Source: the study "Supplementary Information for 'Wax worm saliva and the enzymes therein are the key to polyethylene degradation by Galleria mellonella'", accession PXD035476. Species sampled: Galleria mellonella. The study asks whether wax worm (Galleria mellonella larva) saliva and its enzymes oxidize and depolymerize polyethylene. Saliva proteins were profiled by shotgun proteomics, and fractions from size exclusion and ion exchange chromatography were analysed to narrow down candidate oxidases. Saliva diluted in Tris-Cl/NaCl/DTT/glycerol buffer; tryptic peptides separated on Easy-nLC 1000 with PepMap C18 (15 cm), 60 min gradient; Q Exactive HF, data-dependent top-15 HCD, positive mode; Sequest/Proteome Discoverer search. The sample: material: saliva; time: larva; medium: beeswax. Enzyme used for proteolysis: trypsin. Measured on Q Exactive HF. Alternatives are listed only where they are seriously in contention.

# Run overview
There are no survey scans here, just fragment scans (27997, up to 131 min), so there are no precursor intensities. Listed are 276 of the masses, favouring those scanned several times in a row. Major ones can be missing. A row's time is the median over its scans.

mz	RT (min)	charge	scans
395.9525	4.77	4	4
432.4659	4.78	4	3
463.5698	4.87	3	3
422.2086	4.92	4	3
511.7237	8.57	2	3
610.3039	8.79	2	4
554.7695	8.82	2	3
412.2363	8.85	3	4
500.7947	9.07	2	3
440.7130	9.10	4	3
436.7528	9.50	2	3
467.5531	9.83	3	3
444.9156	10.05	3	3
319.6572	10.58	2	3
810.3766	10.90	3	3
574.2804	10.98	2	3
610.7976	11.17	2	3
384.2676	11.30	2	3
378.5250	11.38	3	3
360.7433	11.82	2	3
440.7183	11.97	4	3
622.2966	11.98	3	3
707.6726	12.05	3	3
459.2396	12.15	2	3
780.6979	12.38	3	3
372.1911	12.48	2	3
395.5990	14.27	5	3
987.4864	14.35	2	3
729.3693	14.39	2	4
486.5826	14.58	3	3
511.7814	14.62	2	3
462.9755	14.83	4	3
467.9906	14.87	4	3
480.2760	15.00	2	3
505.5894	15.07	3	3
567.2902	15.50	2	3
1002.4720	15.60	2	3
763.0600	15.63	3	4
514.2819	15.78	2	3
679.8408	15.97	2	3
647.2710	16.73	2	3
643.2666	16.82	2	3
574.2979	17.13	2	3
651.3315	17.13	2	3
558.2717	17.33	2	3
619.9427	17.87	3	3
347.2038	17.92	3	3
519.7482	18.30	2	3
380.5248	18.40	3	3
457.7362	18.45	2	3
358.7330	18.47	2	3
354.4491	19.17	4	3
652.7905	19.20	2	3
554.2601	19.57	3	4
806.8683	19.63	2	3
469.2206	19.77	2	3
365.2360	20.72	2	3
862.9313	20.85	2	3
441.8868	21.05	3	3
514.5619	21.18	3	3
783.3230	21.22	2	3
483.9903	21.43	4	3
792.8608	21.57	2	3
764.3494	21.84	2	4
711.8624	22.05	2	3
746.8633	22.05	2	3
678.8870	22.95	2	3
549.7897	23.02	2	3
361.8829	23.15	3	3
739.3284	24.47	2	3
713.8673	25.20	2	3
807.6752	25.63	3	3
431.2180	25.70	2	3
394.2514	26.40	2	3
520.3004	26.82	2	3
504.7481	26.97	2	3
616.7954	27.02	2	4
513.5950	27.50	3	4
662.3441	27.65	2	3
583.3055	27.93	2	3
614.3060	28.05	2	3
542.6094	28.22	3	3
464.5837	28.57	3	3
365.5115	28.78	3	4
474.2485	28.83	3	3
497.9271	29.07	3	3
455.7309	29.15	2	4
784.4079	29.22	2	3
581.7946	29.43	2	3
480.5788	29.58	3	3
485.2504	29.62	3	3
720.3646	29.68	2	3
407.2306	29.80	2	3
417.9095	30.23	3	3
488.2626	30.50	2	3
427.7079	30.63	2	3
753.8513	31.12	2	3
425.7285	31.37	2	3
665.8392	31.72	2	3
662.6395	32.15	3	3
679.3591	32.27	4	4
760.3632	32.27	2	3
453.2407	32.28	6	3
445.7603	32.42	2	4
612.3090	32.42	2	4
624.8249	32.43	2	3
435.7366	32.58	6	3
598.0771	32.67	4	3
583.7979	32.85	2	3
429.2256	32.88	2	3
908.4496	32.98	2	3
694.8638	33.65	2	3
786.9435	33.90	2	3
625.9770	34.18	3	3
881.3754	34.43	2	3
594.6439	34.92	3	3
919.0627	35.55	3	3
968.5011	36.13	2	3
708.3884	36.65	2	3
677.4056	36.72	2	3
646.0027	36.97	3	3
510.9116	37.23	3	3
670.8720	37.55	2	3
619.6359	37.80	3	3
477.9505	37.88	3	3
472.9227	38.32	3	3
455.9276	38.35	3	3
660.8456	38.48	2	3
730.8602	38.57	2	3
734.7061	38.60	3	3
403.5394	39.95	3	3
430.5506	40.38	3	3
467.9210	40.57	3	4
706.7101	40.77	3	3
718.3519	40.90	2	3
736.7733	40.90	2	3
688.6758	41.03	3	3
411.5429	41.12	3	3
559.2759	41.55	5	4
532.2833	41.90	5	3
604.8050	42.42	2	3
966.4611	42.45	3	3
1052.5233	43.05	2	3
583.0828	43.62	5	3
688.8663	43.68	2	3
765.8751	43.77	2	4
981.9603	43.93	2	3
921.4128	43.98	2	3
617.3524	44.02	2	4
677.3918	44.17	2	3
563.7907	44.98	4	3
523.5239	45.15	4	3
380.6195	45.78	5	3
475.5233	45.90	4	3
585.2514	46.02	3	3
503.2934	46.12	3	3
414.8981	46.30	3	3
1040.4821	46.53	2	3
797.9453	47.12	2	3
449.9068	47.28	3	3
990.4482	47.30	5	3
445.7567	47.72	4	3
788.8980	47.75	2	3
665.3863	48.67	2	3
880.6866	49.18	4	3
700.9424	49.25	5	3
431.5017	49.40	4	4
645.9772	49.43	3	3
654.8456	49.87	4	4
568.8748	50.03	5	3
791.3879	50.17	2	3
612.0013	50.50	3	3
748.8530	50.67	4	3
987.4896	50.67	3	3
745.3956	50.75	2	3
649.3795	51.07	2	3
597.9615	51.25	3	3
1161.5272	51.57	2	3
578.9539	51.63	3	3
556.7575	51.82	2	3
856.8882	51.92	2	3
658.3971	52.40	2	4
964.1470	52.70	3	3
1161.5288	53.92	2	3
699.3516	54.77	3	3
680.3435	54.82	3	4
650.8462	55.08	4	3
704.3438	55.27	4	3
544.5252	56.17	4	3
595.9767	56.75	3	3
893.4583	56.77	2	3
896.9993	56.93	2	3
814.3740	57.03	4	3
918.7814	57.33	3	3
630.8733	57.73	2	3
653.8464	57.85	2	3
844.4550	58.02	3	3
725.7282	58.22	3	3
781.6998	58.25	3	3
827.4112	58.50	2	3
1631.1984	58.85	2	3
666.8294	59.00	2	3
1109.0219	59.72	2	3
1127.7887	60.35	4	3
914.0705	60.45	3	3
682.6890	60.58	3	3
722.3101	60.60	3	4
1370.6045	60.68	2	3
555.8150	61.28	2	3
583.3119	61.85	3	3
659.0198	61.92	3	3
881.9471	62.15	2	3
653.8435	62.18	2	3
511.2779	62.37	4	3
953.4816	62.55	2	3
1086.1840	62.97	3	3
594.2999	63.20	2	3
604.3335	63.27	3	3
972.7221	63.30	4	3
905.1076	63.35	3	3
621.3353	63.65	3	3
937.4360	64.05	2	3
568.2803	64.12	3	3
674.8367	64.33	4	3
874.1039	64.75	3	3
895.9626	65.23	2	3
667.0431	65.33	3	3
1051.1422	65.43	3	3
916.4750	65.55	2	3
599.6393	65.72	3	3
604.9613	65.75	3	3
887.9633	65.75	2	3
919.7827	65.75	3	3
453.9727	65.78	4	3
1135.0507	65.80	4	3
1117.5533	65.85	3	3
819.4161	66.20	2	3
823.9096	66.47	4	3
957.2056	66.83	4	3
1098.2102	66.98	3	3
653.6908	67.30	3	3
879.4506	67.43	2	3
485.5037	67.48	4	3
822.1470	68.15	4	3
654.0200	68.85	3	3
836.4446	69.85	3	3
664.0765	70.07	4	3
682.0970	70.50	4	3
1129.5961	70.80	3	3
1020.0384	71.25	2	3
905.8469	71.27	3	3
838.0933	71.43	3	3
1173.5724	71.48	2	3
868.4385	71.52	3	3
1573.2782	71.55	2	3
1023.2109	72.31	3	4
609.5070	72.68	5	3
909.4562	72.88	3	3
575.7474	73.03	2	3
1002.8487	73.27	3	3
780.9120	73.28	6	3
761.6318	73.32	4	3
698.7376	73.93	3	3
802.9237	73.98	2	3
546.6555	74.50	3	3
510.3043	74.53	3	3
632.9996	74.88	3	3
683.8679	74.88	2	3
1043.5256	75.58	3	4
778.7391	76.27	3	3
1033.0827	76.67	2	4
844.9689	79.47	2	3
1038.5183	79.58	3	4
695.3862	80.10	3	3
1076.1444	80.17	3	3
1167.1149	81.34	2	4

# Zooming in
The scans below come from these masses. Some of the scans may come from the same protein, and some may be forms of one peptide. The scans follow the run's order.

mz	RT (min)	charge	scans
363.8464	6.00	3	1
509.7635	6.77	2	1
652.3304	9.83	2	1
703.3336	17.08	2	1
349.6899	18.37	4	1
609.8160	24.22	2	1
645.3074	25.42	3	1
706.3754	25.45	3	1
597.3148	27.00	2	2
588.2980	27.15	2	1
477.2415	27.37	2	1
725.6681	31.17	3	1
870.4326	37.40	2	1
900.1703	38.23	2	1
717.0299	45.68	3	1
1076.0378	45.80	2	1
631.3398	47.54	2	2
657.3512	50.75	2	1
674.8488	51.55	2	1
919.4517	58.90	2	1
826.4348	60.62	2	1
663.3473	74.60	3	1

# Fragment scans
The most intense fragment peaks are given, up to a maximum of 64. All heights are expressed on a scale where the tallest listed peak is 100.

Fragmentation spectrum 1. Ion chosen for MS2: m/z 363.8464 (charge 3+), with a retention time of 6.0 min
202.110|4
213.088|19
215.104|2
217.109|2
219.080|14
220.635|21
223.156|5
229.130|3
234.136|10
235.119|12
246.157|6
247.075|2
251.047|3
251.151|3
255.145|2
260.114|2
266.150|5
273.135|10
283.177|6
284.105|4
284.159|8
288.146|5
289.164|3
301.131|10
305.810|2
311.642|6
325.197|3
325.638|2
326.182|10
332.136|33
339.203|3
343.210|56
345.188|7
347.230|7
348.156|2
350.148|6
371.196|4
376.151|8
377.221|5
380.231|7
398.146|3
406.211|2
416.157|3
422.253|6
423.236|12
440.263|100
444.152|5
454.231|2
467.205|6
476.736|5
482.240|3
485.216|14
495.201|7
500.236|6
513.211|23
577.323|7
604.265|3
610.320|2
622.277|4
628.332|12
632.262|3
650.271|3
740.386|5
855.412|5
Fragment matches: {"y2 +AR": 246.157, "y3 +P": 343.210, "y4 +P": 440.263, "y4²⁺": 220.635, "y5 +H": 577.323, "y5²⁺": 289.164, "y6 +Y": 740.386, "y7 +D": 855.412, "y8²⁺ +P": 476.736, "b2 +HP": 235.119, "b3 +D": 350.148, "b4 +Y": 513.211, "b5 +H": 650.271, "b5²⁺": 325.638, "y2-NH3": 229.130, "y3-H2O": 325.197, "y3-NH3": 326.182, "y4-H2O": 422.253, "y4-NH3": 423.236, "b2-H2O": 217.109, "b3-H2O": 332.136, "b4-H2O": 495.201, "b5-H2O": 632.262, "a4": 485.216, "a5": 622.277, "int PD": 213.088, "int PPA": 266.150, "int YH-CO": 273.135, "int YH": 301.131, "int PDY": 376.151, "int DYH": 416.157}
Candidates:
  HPDYHPPAR - confident, 99%
Protein: Serine protease snake-like (LOC113516519, A0ABM3N0V2)

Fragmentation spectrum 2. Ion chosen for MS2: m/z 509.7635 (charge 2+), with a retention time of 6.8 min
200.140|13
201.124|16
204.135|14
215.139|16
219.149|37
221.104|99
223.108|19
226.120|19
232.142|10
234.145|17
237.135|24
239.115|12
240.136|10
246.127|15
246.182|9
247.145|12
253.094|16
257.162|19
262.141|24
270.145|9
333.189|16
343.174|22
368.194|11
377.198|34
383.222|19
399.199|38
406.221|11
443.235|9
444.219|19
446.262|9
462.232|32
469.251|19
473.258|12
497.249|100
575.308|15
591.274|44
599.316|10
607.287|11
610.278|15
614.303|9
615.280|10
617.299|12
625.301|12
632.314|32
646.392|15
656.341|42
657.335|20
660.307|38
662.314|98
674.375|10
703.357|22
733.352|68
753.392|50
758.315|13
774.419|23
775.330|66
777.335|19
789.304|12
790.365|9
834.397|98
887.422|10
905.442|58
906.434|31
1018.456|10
Fragment matches: {"y3 +SAR": 333.189, "y4 +E": 462.232, "y5 +E": 591.274, "y6 +A": 662.314, "y7 +A": 733.352, "y8 +T": 834.397, "y9 +A": 905.442, "y4-H2O": 444.219, "y9-H2O": 887.422}
Candidates:
  IATAAEESAR - confident, 99%
Protein: Uncharacterized oxidoreductase YrbE-like (LOC113523490, A0A6J1X9P4)

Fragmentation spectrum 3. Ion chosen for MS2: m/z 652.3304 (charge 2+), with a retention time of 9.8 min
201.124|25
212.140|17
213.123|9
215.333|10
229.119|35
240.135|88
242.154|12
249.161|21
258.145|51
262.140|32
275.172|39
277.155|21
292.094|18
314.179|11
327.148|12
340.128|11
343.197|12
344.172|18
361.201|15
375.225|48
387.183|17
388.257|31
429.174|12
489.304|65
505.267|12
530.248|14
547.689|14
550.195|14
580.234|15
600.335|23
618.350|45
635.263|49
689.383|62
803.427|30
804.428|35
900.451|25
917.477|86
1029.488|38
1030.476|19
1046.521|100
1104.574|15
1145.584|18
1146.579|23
Fragment matches: {"y2 +QK": 275.172, "y3 +L": 388.257, "y4 +T": 489.304, "y5 +E": 618.350, "y6 +A": 689.383, "y7 +N": 803.427, "y8 +N": 917.477, "y9 +E": 1046.521, "y10 +V": 1145.584, "b3 +GTV": 258.145, "b4 +E": 387.183, "b10": 1029.488, "y5-H2O": 600.335, "y8-NH3": 900.451, "b3-H2O": 240.135, "int TV": 201.124, "int VE": 229.119, "int TLQ": 343.197, "int ENNA": 429.174, "y10 13C": 1146.579}
Candidates:
  GTVENNAETLQK - confident, 99%
Protein: Serine protease snake-like (LOC113516519, A0ABM3N0V2)

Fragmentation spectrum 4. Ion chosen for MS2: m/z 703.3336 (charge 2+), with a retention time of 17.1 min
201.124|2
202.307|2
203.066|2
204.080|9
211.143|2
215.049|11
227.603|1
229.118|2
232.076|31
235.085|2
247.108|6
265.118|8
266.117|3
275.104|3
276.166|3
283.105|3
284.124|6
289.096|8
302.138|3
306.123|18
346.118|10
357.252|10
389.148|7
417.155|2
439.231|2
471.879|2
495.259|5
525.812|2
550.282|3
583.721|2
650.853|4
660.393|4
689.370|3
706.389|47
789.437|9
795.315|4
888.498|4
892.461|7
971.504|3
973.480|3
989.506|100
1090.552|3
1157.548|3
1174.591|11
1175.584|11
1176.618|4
Fragment matches: {"y2 +TR": 276.166, "y3 +Y": 439.231, "y6 +PGI": 706.389, "y8 +GE": 892.461, "y9 +P": 989.506, "y9²⁺": 495.259, "y11 +GQ": 1174.591, "b2 +AC[Carbamidomethyl]": 232.076, "b3 +G": 289.096, "b4 +Q": 417.155, "y6-NH3": 689.370, "y9-H2O": 971.504, "y10-H2O²⁺": 550.282, "y11-NH3": 1157.548, "a2": 204.080, "int YT-H2O": 247.108, "int YT": 265.118, "int PGE": 284.124, "int C[Carbamidomethyl]GQ": 346.118, "y11 13C": 1175.584}
Candidates:
  AC[Carbamidomethyl]GQPGEPGIYTR - confident, 99%
Protein: Serine protease snake-like (LOC113516519, A0ABM3N0V2)

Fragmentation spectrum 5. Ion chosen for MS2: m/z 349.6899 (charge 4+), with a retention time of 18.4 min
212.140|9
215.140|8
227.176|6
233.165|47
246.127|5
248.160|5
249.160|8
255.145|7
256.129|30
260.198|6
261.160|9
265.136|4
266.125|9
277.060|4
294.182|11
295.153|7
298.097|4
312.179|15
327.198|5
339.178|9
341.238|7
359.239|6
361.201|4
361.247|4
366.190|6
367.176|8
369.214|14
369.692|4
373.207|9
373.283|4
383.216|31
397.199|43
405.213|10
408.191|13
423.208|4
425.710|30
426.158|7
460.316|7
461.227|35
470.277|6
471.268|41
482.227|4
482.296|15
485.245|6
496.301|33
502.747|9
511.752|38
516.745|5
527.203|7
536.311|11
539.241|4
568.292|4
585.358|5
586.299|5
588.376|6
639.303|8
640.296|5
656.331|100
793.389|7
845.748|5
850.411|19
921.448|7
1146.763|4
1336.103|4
Fragment matches: {"y2 +HR": 312.179, "y3 +A": 383.216, "y4 +I": 496.301, "y5 +C[Carbamidomethyl]": 656.331, "y6 +H": 793.389, "y6²⁺": 397.199, "y6³⁺": 265.136, "y7 +G": 850.411, "y7²⁺": 425.710, "y8 +A": 921.448, "y8²⁺": 461.227, "y9²⁺ +T": 511.752, "y10²⁺ +L": 568.292, "b2 +FI": 261.160, "y2-NH3": 295.153, "y3-NH3": 366.190, "y5-NH3": 639.303, "y9-H2O²⁺": 502.747, "a2": 233.165, "int LT": 215.140, "int IL": 227.176, "int AGH": 266.125, "int HC[Carbamidomethyl]": 298.097, "int TAGH": 367.176, "int AGHC[Carbamidomethyl]": 426.158}
Candidates:
  FILTAGHC[Carbamidomethyl]IAHR - confident, 99%
Protein: Serine protease snake-like (LOC113516519, A0ABM3N0V2)

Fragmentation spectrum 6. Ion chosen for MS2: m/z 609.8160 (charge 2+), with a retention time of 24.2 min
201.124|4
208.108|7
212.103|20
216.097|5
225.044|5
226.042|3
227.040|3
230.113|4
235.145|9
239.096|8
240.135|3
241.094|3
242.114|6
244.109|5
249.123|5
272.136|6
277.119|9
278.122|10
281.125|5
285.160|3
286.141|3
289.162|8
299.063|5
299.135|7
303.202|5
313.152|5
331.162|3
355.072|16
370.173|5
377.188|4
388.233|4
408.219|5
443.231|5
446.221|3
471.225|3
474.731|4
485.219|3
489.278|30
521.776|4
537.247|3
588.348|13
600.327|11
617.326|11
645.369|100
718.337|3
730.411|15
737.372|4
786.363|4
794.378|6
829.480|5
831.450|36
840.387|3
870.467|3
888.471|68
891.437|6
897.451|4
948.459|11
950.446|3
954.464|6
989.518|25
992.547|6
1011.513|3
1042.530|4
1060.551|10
Fragment matches: {"y2 +NR": 289.162, "y3 +V": 388.233, "y4 +T": 489.278, "y5 +V": 588.348, "y6 +G": 645.369, "y7 +W": 831.450, "y8 +G": 888.471, "y9 +T": 989.518, "y10 +A": 1060.551, "b3 +ASA": 230.113, "b4 +T": 331.162, "y2-NH3": 272.136, "y8-H2O": 870.467, "y10-H2O²⁺": 521.776, "b3-H2O": 212.103, "b4-H2O": 313.152, "b5-H2O": 370.173, "int VT": 201.124, "int GW": 244.109}
Candidates:
  ASATGWGVTVNR - confident, 99%
Protein: Serine protease snake-like (LOC113516519, A0ABM3N0V2)
Probably mixed in: QPYVINAEGVK/2 at m/z 609.33, with y3 303.202, y6 617.326, y7 730.411, y8 829.480, y9 992.547

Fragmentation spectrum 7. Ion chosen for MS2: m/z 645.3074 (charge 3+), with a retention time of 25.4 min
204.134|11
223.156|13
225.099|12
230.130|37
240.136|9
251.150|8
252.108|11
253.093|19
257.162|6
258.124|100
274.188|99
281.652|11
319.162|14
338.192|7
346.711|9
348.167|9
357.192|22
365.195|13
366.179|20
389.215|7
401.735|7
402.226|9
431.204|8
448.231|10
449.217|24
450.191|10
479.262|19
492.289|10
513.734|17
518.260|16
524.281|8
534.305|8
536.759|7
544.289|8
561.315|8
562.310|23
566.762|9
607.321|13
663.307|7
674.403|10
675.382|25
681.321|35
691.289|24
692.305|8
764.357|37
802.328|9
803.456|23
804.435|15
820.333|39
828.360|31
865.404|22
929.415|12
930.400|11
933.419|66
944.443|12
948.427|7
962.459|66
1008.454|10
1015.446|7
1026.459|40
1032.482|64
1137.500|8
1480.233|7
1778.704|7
Fragment matches: no assignments
Candidates: no peptide assigned

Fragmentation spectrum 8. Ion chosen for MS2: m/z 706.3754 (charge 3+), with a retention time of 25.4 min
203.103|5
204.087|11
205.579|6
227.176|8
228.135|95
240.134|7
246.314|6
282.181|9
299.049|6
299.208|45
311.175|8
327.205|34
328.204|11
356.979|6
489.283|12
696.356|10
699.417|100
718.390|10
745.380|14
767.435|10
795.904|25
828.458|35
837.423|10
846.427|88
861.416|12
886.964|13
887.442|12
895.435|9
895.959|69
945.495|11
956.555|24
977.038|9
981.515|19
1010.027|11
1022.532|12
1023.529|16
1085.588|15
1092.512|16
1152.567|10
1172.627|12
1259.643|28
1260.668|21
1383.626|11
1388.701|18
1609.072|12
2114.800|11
Fragment matches: {"y5": 489.283, "y7 +PI": 699.417, "y8 +E": 828.458, "y9 +K": 956.555, "y10 +E": 1085.588, "y11 +S": 1172.627, "y13 +ES": 1388.701, "y14²⁺ +T": 745.380, "y15²⁺ +T": 795.904, "y16²⁺ +T": 846.427, "y17²⁺ +V": 895.959, "b3 +VGA": 228.135, "b4 +V": 327.205, "b10": 945.495, "b18²⁺": 886.964, "y3-NH3": 328.204, "y16-H2O²⁺": 837.423, "y17-NH3²⁺": 887.442, "a4": 299.208, "int TT": 203.103}
Candidates:
  VGAVVTTTESSEKEPIGSGLR - confident, 99%
Protein: Heterogeneous nuclear ribonucleoprotein U-like protein 2 isoform X1 (LOC113523261, A0ABM3M8W2)

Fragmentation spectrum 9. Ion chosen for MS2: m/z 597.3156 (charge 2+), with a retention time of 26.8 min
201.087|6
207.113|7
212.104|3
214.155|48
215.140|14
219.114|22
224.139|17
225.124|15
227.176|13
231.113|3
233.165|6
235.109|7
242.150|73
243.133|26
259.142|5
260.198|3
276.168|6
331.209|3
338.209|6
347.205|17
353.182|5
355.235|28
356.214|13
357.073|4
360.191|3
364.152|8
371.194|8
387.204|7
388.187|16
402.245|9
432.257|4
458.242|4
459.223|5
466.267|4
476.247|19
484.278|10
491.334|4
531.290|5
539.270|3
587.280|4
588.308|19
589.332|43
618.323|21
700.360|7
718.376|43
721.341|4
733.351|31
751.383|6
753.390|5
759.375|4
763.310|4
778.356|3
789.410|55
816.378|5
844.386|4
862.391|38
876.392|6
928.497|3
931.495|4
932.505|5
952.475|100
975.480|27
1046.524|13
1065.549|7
Fragment matches: {"y2 +TR": 276.168, "y3 +A": 347.205, "y5 +LE": 589.332, "y7 +AE": 789.410, "y8 +Y": 952.475, "y9 +I": 1065.549, "b2 +QI": 242.150, "b4 +YA": 476.247, "b6 +EL": 718.376, "y2-NH3": 259.142, "b2-H2O": 224.139, "b2-NH3": 225.124, "b3-H2O": 387.204, "b3-NH3": 388.187, "b4-H2O": 458.242, "b4-NH3": 459.223, "b5-H2O": 587.280, "b6-H2O": 700.360, "a2": 214.155, "p-H2O²⁺": 588.308, "int AE": 201.087, "int YA-CO": 207.113, "int EL-CO": 215.140, "int YA": 235.109, "int EL": 243.133, "int YAE": 364.152}
Candidates:
  QIYAELEATR - confident, 99%
Protein: Protein MEMO1-like (LOC128201235, A0ABM3MQB7)

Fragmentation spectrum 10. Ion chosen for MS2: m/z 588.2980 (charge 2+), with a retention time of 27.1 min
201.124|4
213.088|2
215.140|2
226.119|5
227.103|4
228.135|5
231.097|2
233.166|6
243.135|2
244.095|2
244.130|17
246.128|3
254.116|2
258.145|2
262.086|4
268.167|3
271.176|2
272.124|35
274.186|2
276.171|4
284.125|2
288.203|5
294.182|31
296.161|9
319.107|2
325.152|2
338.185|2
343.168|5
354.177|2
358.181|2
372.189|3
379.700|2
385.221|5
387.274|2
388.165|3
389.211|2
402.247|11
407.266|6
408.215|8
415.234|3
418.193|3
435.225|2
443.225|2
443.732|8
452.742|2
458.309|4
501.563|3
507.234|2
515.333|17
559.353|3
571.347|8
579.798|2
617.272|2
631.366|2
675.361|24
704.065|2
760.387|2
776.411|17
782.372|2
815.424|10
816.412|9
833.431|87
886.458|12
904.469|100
Fragment matches: {"y2 +IR": 288.203, "y3 +N": 402.247, "y4 +I": 515.333, "y5 +C[Carbamidomethyl]": 675.361, "y5²⁺": 338.185, "y6 +T": 776.411, "y7 +G": 833.431, "y8 +A": 904.469, "y8²⁺": 452.742, "b3 +DGV": 272.124, "y2-NH3": 271.176, "y3-NH3": 385.221, "y6-H2O²⁺": 379.700, "y7-H2O": 815.424, "y7-NH3": 816.412, "y7-H2O²⁺": 408.215, "y8-H2O": 886.458, "y8-H2O²⁺": 443.732, "b3-H2O": 254.116, "b4-H2O": 325.152, "a3": 244.130, "int IN": 228.135, "int TC[Carbamidomethyl]": 262.086, "int GTC[Carbamidomethyl]": 319.107, "int C[Carbamidomethyl]IN": 388.165}
Candidates:
  DGVAGTC[Carbamidomethyl]INIR - confident, 99%
Protein: Serine protease snake-like (LOC113516519, A0ABM3N0V2)

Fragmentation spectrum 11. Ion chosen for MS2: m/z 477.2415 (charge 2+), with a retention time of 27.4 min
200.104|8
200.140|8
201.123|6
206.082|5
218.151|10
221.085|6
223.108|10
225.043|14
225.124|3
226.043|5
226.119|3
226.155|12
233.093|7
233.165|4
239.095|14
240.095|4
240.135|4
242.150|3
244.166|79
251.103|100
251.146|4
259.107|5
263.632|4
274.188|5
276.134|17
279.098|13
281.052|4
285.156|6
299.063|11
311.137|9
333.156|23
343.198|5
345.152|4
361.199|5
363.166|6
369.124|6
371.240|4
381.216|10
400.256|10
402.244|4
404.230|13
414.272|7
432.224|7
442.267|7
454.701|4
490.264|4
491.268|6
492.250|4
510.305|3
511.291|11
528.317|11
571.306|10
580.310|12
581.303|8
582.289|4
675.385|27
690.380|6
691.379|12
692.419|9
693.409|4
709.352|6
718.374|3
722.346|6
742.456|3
Fragment matches: {"y2 +PK": 244.166, "y4 +GV": 400.256, "y5 +Q": 528.317, "y6 +F": 675.385, "b2 +DY": 279.098, "y2-H2O": 226.155, "y5-NH3": 511.291, "a2": 251.103, "int QGV": 285.156, "int FQG": 333.156, "int FQGV": 432.224}
Candidates:
  DYFQGVPK - confident, 98%
Protein: Prostaglandin reductase 1 (LOC113512894, A0A6J1WGG6)

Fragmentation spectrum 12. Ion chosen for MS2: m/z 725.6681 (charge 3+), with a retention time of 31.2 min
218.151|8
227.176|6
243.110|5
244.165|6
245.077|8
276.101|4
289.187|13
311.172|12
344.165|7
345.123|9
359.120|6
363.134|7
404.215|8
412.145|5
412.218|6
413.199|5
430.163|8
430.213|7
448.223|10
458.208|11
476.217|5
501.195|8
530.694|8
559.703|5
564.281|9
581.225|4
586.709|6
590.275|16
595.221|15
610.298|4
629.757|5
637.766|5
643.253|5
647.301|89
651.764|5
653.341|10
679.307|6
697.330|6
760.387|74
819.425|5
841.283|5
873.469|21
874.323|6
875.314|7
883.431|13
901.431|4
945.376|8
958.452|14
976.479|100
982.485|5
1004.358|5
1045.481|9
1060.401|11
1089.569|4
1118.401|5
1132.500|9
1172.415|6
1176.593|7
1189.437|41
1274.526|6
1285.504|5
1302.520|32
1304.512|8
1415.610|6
Fragment matches: {"y2 +AK": 218.151, "y3 +A": 289.187, "y4 +D": 404.215, "y6 +GE": 590.275, "y7 +G": 647.301, "y8 +I": 760.387, "y9 +I": 873.469, "b7": 874.323, "b9 +AD": 1060.401, "b10 +E": 1189.437, "b10²⁺": 595.221, "b11 +L": 1302.520, "b11²⁺": 651.764, "b12 +I": 1415.610, "b10-NH3": 1172.415, "b10-NH3²⁺": 586.709, "b11-NH3": 1285.504, "b11-NH3²⁺": 643.253, "a11": 1274.526, "int LI": 227.176, "int DE": 245.077, "int GGED": 359.120}
Candidates:
  ANYC[Carbamidomethyl]NHNADELIIGGEDAAK - confident, 99%
Protein: Serine protease snake-like (LOC113516519, A0ABM3N0V2)
Probably mixed in: AGM[Oxidation]SLPSIDMNTAK/2 at m/z 726.35, with b3 276.101, b4 363.134, b5 476.217, y5 564.281, y6 679.307, y9 976.479, y10 1089.569, y11 1176.593

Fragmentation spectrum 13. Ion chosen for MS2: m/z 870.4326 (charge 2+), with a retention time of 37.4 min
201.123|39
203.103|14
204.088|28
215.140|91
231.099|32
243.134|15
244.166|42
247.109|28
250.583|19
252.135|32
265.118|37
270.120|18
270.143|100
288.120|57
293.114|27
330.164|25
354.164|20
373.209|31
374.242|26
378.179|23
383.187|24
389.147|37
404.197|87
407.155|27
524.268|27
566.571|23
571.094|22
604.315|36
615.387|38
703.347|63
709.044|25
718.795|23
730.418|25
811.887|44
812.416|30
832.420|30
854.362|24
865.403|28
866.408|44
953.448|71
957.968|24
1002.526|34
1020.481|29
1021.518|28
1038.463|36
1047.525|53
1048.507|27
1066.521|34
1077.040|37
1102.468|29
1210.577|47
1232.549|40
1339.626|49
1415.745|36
Fragment matches: {"y2 +PK": 244.166, "y3 +C[Carbamidomethyl]": 404.197, "y5 +TV": 604.315, "y7 +DI": 832.420, "y9 +NT": 1047.525, "y9²⁺": 524.268, "y10 +Y": 1210.577, "y11 +E": 1339.626, "b2 +LS": 201.123, "b3-H2O": 270.143, "int SIE": 330.164, "int EYN-H2O": 389.147, "int EYN": 407.155}
Candidates:
  LSSIEYNTDITVC[Carbamidomethyl]PK - confident, 99%
Protein: Pancreatic lipase-related protein 2-like (LOC113511950, A0A6J1WD77)

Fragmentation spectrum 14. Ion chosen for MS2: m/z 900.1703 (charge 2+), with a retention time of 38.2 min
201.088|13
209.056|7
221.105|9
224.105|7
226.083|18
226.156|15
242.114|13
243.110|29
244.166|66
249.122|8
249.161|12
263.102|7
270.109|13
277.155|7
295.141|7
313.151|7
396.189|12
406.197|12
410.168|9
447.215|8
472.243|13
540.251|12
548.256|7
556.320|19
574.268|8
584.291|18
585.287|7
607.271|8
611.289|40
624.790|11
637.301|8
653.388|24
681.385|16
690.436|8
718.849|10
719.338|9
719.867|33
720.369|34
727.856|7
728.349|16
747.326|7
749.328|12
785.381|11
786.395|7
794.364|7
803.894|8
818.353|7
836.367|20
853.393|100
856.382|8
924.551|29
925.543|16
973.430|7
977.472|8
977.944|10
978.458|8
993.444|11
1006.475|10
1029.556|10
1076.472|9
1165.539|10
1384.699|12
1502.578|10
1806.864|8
Fragment matches: no assignments
Candidates: not identified

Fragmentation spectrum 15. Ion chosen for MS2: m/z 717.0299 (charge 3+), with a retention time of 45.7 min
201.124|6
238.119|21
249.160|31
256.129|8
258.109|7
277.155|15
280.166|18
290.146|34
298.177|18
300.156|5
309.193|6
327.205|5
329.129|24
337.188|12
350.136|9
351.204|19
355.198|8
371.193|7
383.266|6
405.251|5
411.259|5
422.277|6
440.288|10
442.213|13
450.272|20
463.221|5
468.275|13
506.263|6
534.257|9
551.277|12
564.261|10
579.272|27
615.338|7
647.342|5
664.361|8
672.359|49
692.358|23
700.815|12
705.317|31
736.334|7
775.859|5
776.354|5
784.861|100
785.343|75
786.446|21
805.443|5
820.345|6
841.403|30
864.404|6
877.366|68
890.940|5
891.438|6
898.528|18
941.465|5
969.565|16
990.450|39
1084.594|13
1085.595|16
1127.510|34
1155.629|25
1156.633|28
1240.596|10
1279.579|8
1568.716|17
Fragment matches: {"y2 +DR": 290.146, "y6": 705.317, "y7 +D": 820.345, "y8 +G": 877.366, "y9 +I": 990.450, "y10 +H": 1127.510, "y10²⁺": 564.261, "y11 +L": 1240.596, "y12²⁺ +C[Carbamidomethyl]": 700.815, "y13²⁺ +A": 736.334, "y14 +P": 1568.716, "y14²⁺": 784.861, "y15²⁺ +I": 841.403, "y16²⁺ +V": 890.940, "y17²⁺ +T": 941.465, "y14-H2O²⁺": 775.859, "y14-NH3²⁺": 776.354, "b4-H2O": 351.204, "b5-H2O": 450.272, "int TV": 201.124, "int GPT-H2O": 238.119, "int GPT": 256.129, "int PTV-H2O": 280.166, "int PTV": 298.177, "int PAC[Carbamidomethyl]": 329.129, "int GPTV": 355.198, "int PTVI": 411.259, "int IPAC[Carbamidomethyl]": 442.213, "int PAC[Carbamidomethyl]LH": 579.272, "int PAC[Carbamidomethyl]LHI": 692.358, "y16²⁺ 13C": 891.438}
Candidates:
  LGPTVIPAC[Carbamidomethyl]LHIGDSVNDDR - confident, 99%
Protein: Serine protease snake-like (LOC113516519, A0ABM3N0V2)

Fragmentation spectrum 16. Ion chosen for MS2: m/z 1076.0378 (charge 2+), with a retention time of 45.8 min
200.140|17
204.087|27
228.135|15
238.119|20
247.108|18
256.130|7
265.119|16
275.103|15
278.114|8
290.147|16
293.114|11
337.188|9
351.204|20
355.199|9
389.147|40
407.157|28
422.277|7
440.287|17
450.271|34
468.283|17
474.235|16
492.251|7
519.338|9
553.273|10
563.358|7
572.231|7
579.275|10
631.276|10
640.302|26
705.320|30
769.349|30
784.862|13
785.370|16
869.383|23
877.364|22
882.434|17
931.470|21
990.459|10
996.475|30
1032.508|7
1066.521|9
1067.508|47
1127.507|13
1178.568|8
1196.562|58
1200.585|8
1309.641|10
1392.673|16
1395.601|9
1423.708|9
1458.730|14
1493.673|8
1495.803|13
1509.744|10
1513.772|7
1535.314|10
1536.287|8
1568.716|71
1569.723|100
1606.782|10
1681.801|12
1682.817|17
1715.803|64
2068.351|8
Fragment matches: {"y2 +DR": 290.147, "y6": 705.320, "y8 +GD": 877.364, "y9 +I": 990.459, "y10 +H": 1127.507, "y14": 1568.716, "y14²⁺": 784.862, "y15 +I": 1681.801, "b5": 468.283, "b4-H2O": 351.204, "b5-H2O": 450.271, "b6-H2O": 563.358, "a5": 440.287, "p-NH3²⁺": 1066.521, "int GPT-H2O": 238.119, "int GPT": 256.130, "int GPTV": 355.199, "int PAC[Carbamidomethyl]LH": 579.275, "y14²⁺ 13C": 785.370, "y14 13C": 1569.723, "y15 13C": 1682.817}
Candidates:
  LGPTVIPAC[Carbamidomethyl]LHIGDSVNDDR picked at isotope +2 - fairly confident, 90%
Protein: Serine protease snake-like (LOC113516519, A0ABM3N0V2)

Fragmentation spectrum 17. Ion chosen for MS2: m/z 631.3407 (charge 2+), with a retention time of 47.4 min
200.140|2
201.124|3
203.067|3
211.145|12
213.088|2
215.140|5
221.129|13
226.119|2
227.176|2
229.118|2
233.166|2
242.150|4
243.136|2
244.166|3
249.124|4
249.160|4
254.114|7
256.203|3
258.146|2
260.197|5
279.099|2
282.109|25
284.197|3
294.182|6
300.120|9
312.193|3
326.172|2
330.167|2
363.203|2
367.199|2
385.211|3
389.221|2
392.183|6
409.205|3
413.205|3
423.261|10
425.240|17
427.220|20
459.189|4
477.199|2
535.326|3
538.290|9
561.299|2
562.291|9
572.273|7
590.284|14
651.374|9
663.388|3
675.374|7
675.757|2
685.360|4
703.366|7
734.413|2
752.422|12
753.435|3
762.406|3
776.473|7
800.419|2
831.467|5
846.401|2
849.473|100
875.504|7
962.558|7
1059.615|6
Fragment matches: {"y2 +LK": 260.197, "y3 +Y": 423.261, "y4 +D": 538.290, "y5 +I": 651.374, "y6 +T": 752.422, "y7 +P": 849.473, "y7²⁺": 425.240, "y8 +L": 962.558, "y9 +P": 1059.615, "b2 +DS": 203.067, "b3 +P": 300.120, "b4 +L": 413.205, "y6-H2O": 734.413, "y7-H2O": 831.467, "b3-H2O": 282.109, "a4": 385.211, "int ID-CO": 201.124, "int PL": 211.145, "int TI": 215.140, "int ID": 229.118, "int DY": 279.099, "int LPT-H2O": 294.182, "int LPT": 312.193, "int TID": 330.167, "int IDY": 392.183, "int PTID": 427.220, "int PTIDY": 590.284, "int PTIDYL": 703.366}
Candidates:
  DSPLPTIDYLK - confident, 99%
Protein: Uncharacterized oxidoreductase YrbE-like (LOC113523490, A0A6J1X9P4)

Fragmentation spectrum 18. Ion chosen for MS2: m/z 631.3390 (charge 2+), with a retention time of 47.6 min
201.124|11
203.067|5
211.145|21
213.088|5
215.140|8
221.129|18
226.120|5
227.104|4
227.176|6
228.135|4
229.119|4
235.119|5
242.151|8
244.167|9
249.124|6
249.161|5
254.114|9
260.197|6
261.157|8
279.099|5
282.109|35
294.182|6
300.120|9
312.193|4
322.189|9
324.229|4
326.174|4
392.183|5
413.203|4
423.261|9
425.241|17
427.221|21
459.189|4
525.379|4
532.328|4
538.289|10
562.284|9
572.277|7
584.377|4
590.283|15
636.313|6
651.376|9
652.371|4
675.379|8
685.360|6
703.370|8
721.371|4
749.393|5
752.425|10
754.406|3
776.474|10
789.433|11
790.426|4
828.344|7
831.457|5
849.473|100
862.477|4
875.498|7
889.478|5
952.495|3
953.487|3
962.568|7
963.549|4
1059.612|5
Same precursor as scan 17 and at about the same time. Recurring here: scan 17's y2, y3, y4, y5, y6, y7, y7²⁺ and y9.
Fragment matches: {"y2 +LK": 260.197, "y3 +Y": 423.261, "y4 +D": 538.289, "y5 +I": 651.376, "y6 +T": 752.425, "y7 +P": 849.473, "y7²⁺": 425.241, "y9 +PL": 1059.612, "b2 +DS": 203.067, "b3 +P": 300.120, "b4 +L": 413.203, "y7-H2O": 831.457, "b3-H2O": 282.109, "int ID-CO": 201.124, "int PL": 211.145, "int TI": 215.140, "int ID": 229.119, "int DY": 279.099, "int LPT-H2O": 294.182, "int LPT": 312.193, "int IDY": 392.183, "int PTID": 427.221, "int PTIDY": 590.283, "int PTIDYL": 703.370}
Candidates:
  DSPLPTIDYLK - confident, 99%
Protein: Uncharacterized oxidoreductase YrbE-like (LOC113523490, A0A6J1X9P4)

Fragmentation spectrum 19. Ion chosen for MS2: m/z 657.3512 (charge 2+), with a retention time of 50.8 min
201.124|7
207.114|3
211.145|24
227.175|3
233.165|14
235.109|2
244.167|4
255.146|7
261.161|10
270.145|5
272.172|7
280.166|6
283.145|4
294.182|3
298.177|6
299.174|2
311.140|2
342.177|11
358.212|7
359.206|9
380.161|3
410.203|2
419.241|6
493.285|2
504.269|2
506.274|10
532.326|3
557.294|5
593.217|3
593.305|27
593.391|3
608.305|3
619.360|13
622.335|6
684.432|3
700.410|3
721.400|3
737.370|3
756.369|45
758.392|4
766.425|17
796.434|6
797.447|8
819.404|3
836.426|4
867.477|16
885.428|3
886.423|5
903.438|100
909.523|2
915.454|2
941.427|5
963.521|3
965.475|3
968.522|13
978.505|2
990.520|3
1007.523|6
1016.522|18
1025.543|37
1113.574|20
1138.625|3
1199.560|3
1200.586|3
Fragment matches: {"y3 +PSR": 359.206, "y4 +F": 506.274, "y5 +S": 593.305, "y6 +Y": 756.369, "y7 +F": 903.438, "y8 +I": 1016.522, "y9 +P": 1113.574, "y9²⁺": 557.294, "b2 +LS": 201.124, "b3 +P": 298.177, "b6 +IFY": 721.400, "y3-NH3": 342.177, "y7-H2O": 885.428, "b3-H2O": 280.166, "int SF-CO": 207.114, "int PI": 211.145, "int IF-CO": 233.165, "int SF": 235.109, "int IF": 261.161, "int FY-CO": 283.145, "int FY": 311.140, "int PIF": 358.212, "int PIFYS": 608.305}
Candidates:
  LSPIFYSFPSR - fairly confident, 95%
Protein: Uncharacterized oxidoreductase YrbE-like (LOC113523490, A0A6J1X9P4)
Probably mixed in: SSIGTTFSLFPR/2 at m/z 656.85, with y2 272.172, y3 419.241, y4 532.326, y5 619.360, y6 766.425, y7 867.477, y8 968.522, y9 1025.543, y10 1138.625

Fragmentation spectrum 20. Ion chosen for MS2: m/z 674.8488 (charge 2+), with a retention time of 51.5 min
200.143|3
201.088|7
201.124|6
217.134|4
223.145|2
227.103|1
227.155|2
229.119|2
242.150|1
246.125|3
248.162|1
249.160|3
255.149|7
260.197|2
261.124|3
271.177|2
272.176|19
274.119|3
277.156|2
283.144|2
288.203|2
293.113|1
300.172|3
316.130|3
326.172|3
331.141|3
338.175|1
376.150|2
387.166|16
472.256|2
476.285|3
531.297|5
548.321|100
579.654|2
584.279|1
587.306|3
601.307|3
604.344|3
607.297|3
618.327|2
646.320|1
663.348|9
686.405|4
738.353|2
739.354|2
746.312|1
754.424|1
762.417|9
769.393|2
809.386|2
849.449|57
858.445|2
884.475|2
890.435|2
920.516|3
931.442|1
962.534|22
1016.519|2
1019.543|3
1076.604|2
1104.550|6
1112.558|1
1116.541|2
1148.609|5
Fragment matches: {"y2 +LR": 288.203, "y4 +PY": 548.321, "y5 +D": 663.348, "y6 +V": 762.417, "y7 +S": 849.449, "y8 +I": 962.534, "y9 +W": 1148.609, "b2 +AE": 201.088, "b3 +W": 387.166, "y2-NH3": 271.177, "y4-NH3": 531.297, "y5-NH3": 646.320, "int IS": 201.124, "int YL-CO": 249.160, "int PY": 261.124, "int WI-CO": 272.176, "int YL": 277.156, "int WI": 300.172, "int EW": 316.130, "int DPY": 376.150}
Candidates:
  AEWISVDPYLR - confident, 99%
Protein: Prostaglandin reductase 1 (LOC113512894, A0A6J1WGG6)
Probably mixed in: SWGVAYPDILTK/2 at m/z 675.36, with y2 248.162, b2 274.119, b3 331.141, y6 686.405, y8 920.516, y10 1076.604

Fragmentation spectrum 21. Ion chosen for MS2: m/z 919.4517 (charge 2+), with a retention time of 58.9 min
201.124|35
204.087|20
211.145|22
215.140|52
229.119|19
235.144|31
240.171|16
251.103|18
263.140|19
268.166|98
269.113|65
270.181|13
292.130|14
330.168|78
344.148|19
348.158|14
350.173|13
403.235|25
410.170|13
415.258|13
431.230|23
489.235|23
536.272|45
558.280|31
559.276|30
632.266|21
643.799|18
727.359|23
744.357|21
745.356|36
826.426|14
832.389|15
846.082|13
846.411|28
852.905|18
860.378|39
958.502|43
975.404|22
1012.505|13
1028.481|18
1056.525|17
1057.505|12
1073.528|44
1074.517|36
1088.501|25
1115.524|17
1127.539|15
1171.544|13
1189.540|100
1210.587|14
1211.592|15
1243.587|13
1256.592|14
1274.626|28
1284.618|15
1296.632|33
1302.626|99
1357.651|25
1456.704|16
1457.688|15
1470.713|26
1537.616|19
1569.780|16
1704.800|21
Fragment matches: {"y2 +YS": 269.113, "y5 +PAV": 536.272, "b2 +TI": 215.140, "b3 +D": 330.168, "b5 +ID": 558.280, "b6 +W": 744.357, "b9 +SKD": 1074.517, "b10 +D": 1189.540, "b11 +I": 1302.626, "b13 +PA": 1470.713, "b14 +V": 1569.780, "y2-H2O": 251.103, "y3-H2O": 350.173, "b10-H2O": 1171.544, "b11-H2O": 1284.618, "b13-NH3²⁺": 727.359, "a11": 1274.626, "int PAV": 268.166, "int DID": 344.148, "int PAVY": 431.230}
Candidates:
  TIDIDWSKDDIPAVYS - confident, 99%
Protein: Uncharacterized oxidoreductase YrbE-like (LOC113523490, A0A6J1X9P4)

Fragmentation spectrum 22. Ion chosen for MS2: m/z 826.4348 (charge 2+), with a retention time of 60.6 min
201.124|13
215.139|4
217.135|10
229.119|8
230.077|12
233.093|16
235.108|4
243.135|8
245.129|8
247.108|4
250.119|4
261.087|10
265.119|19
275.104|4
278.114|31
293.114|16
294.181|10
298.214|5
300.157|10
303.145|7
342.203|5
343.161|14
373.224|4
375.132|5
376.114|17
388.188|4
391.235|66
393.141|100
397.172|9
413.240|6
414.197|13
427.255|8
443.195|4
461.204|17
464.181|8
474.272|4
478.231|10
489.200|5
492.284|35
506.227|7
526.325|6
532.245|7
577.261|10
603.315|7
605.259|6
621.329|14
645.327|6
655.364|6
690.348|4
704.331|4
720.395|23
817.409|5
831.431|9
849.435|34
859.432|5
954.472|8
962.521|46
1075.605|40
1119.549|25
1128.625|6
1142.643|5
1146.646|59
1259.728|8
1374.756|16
Fragment matches: {"y2 +FK": 294.181, "y3 +P": 391.235, "y4 +T": 492.284, "y5 +E": 621.329, "y6 +V": 720.395, "y7 +E": 849.435, "y8 +L": 962.521, "y9 +L": 1075.605, "y10 +A": 1146.646, "y11 +I": 1259.728, "y12 +D": 1374.756, "b2 +YN": 278.114, "b3 +D": 393.141, "b4 +I": 506.227, "b5 +A": 577.261, "b6 +L": 690.348, "y3-H2O": 373.224, "y4-H2O": 474.272, "y5-H2O": 603.315, "y7-H2O": 831.431, "y10-H2O": 1128.625, "b2-NH3": 261.087, "b3-H2O": 375.132, "b3-NH3": 376.114, "b4-NH3": 489.200, "a2": 250.119, "a4": 478.231, "int DI-CO": 201.124, "int LE-CO": 215.139, "int PF-CO": 217.135, "int DI": 229.119, "int ND": 230.077, "int LE": 243.135, "int PF": 245.129, "int IAL": 298.214, "int DIA": 300.157, "int LEV": 342.203, "int NDI": 343.161, "int DIAL": 413.240, "int NDIA": 414.197, "int ALLE": 427.255}
Candidates:
  YNDIALLEVETPFK - confident, 99%
Protein: Serine protease snake-like (LOC113516519, A0ABM3N0V2)

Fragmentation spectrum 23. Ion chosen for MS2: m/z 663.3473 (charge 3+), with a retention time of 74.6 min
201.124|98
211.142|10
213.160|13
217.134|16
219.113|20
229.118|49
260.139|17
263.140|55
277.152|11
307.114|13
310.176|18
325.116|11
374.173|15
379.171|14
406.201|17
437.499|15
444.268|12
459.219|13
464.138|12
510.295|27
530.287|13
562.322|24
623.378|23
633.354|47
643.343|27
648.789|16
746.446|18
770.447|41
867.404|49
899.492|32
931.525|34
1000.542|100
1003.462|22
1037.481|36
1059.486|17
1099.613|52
Fragment matches: no assignments
Candidates: no confident match

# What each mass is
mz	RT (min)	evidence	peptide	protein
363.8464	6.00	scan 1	HPDYHPPAR	Serine protease snake-like (A0ABM3N0V2)
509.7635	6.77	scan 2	IATAAEESAR	Uncharacterized oxidoreductase YrbE-like (A0A6J1X9P4)
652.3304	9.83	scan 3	GTVENNAETLQK	Serine protease snake-like (A0ABM3N0V2)
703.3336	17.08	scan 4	AC[Carbamidomethyl]GQPGEPGIYTR	Serine protease snake-like (A0ABM3N0V2)
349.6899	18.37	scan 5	FILTAGHC[Carbamidomethyl]IAHR	Serine protease snake-like (A0ABM3N0V2)
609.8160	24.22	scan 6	ASATGWGVTVNR	Serine protease snake-like (A0ABM3N0V2)
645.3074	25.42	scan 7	not assigned	-
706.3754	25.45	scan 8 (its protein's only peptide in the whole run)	VGAVVTTTESSEKEPIGSGLR	Heterogeneous nuclear ribonucleoprotein U-like protein 2 isoform X1 (A0ABM3M8W2) (rests on one peptide)
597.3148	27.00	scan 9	QIYAELEATR	Protein MEMO1-like (A0ABM3MQB7)
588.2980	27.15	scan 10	DGVAGTC[Carbamidomethyl]INIR	Serine protease snake-like (A0ABM3N0V2)
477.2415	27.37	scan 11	DYFQGVPK	Prostaglandin reductase 1 (A0A6J1WGG6)
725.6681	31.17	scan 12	ANYC[Carbamidomethyl]NHNADELIIGGEDAAK	Serine protease snake-like (A0ABM3N0V2)
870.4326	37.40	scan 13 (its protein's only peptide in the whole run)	LSSIEYNTDITVC[Carbamidomethyl]PK	Pancreatic lipase-related protein 2-like (A0A6J1WD77) (rests on one peptide)
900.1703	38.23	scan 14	not assigned	-
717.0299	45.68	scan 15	LGPTVIPAC[Carbamidomethyl]LHIGDSVNDDR	Serine protease snake-like (A0ABM3N0V2)
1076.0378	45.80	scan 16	LGPTVIPAC[Carbamidomethyl]LHIGDSVNDDR picked at isotope +2	Serine protease snake-like (A0ABM3N0V2)
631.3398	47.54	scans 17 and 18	DSPLPTIDYLK	Uncharacterized oxidoreductase YrbE-like (A0A6J1X9P4)
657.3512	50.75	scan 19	LSPIFYSFPSR	Uncharacterized oxidoreductase YrbE-like (A0A6J1X9P4)
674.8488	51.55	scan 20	AEWISVDPYLR	Prostaglandin reductase 1 (A0A6J1WGG6)
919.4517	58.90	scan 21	TIDIDWSKDDIPAVYS	Uncharacterized oxidoreductase YrbE-like (A0A6J1X9P4)
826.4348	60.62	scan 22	YNDIALLEVETPFK	Serine protease snake-like (A0ABM3N0V2)
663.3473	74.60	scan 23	not assigned	-

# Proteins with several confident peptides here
- Scans 1, 3, 4, 5, 6, 10, 12, 15, 16 and 22: 9 peptides of Serine protease snake-like (LOC113516519, A0ABM3N0V2). These scans cover residues 26-36, 165-184, 214-225, 257-323 and 396-408 of its 422 residues.
- Scans 2, 17, 18, 19 and 21: 4 peptides of Uncharacterized oxidoreductase YrbE-like (LOC113523490, A0A6J1X9P4). These scans cover residues 201-211, 318-328, 363-372 and 376-391 of its 391 residues.
- Scans 11 and 20: 2 peptides of Prostaglandin reductase 1 (LOC113512894, A0A6J1WGG6). These scans cover residues 11-18 and 41-51 of its 335 residues.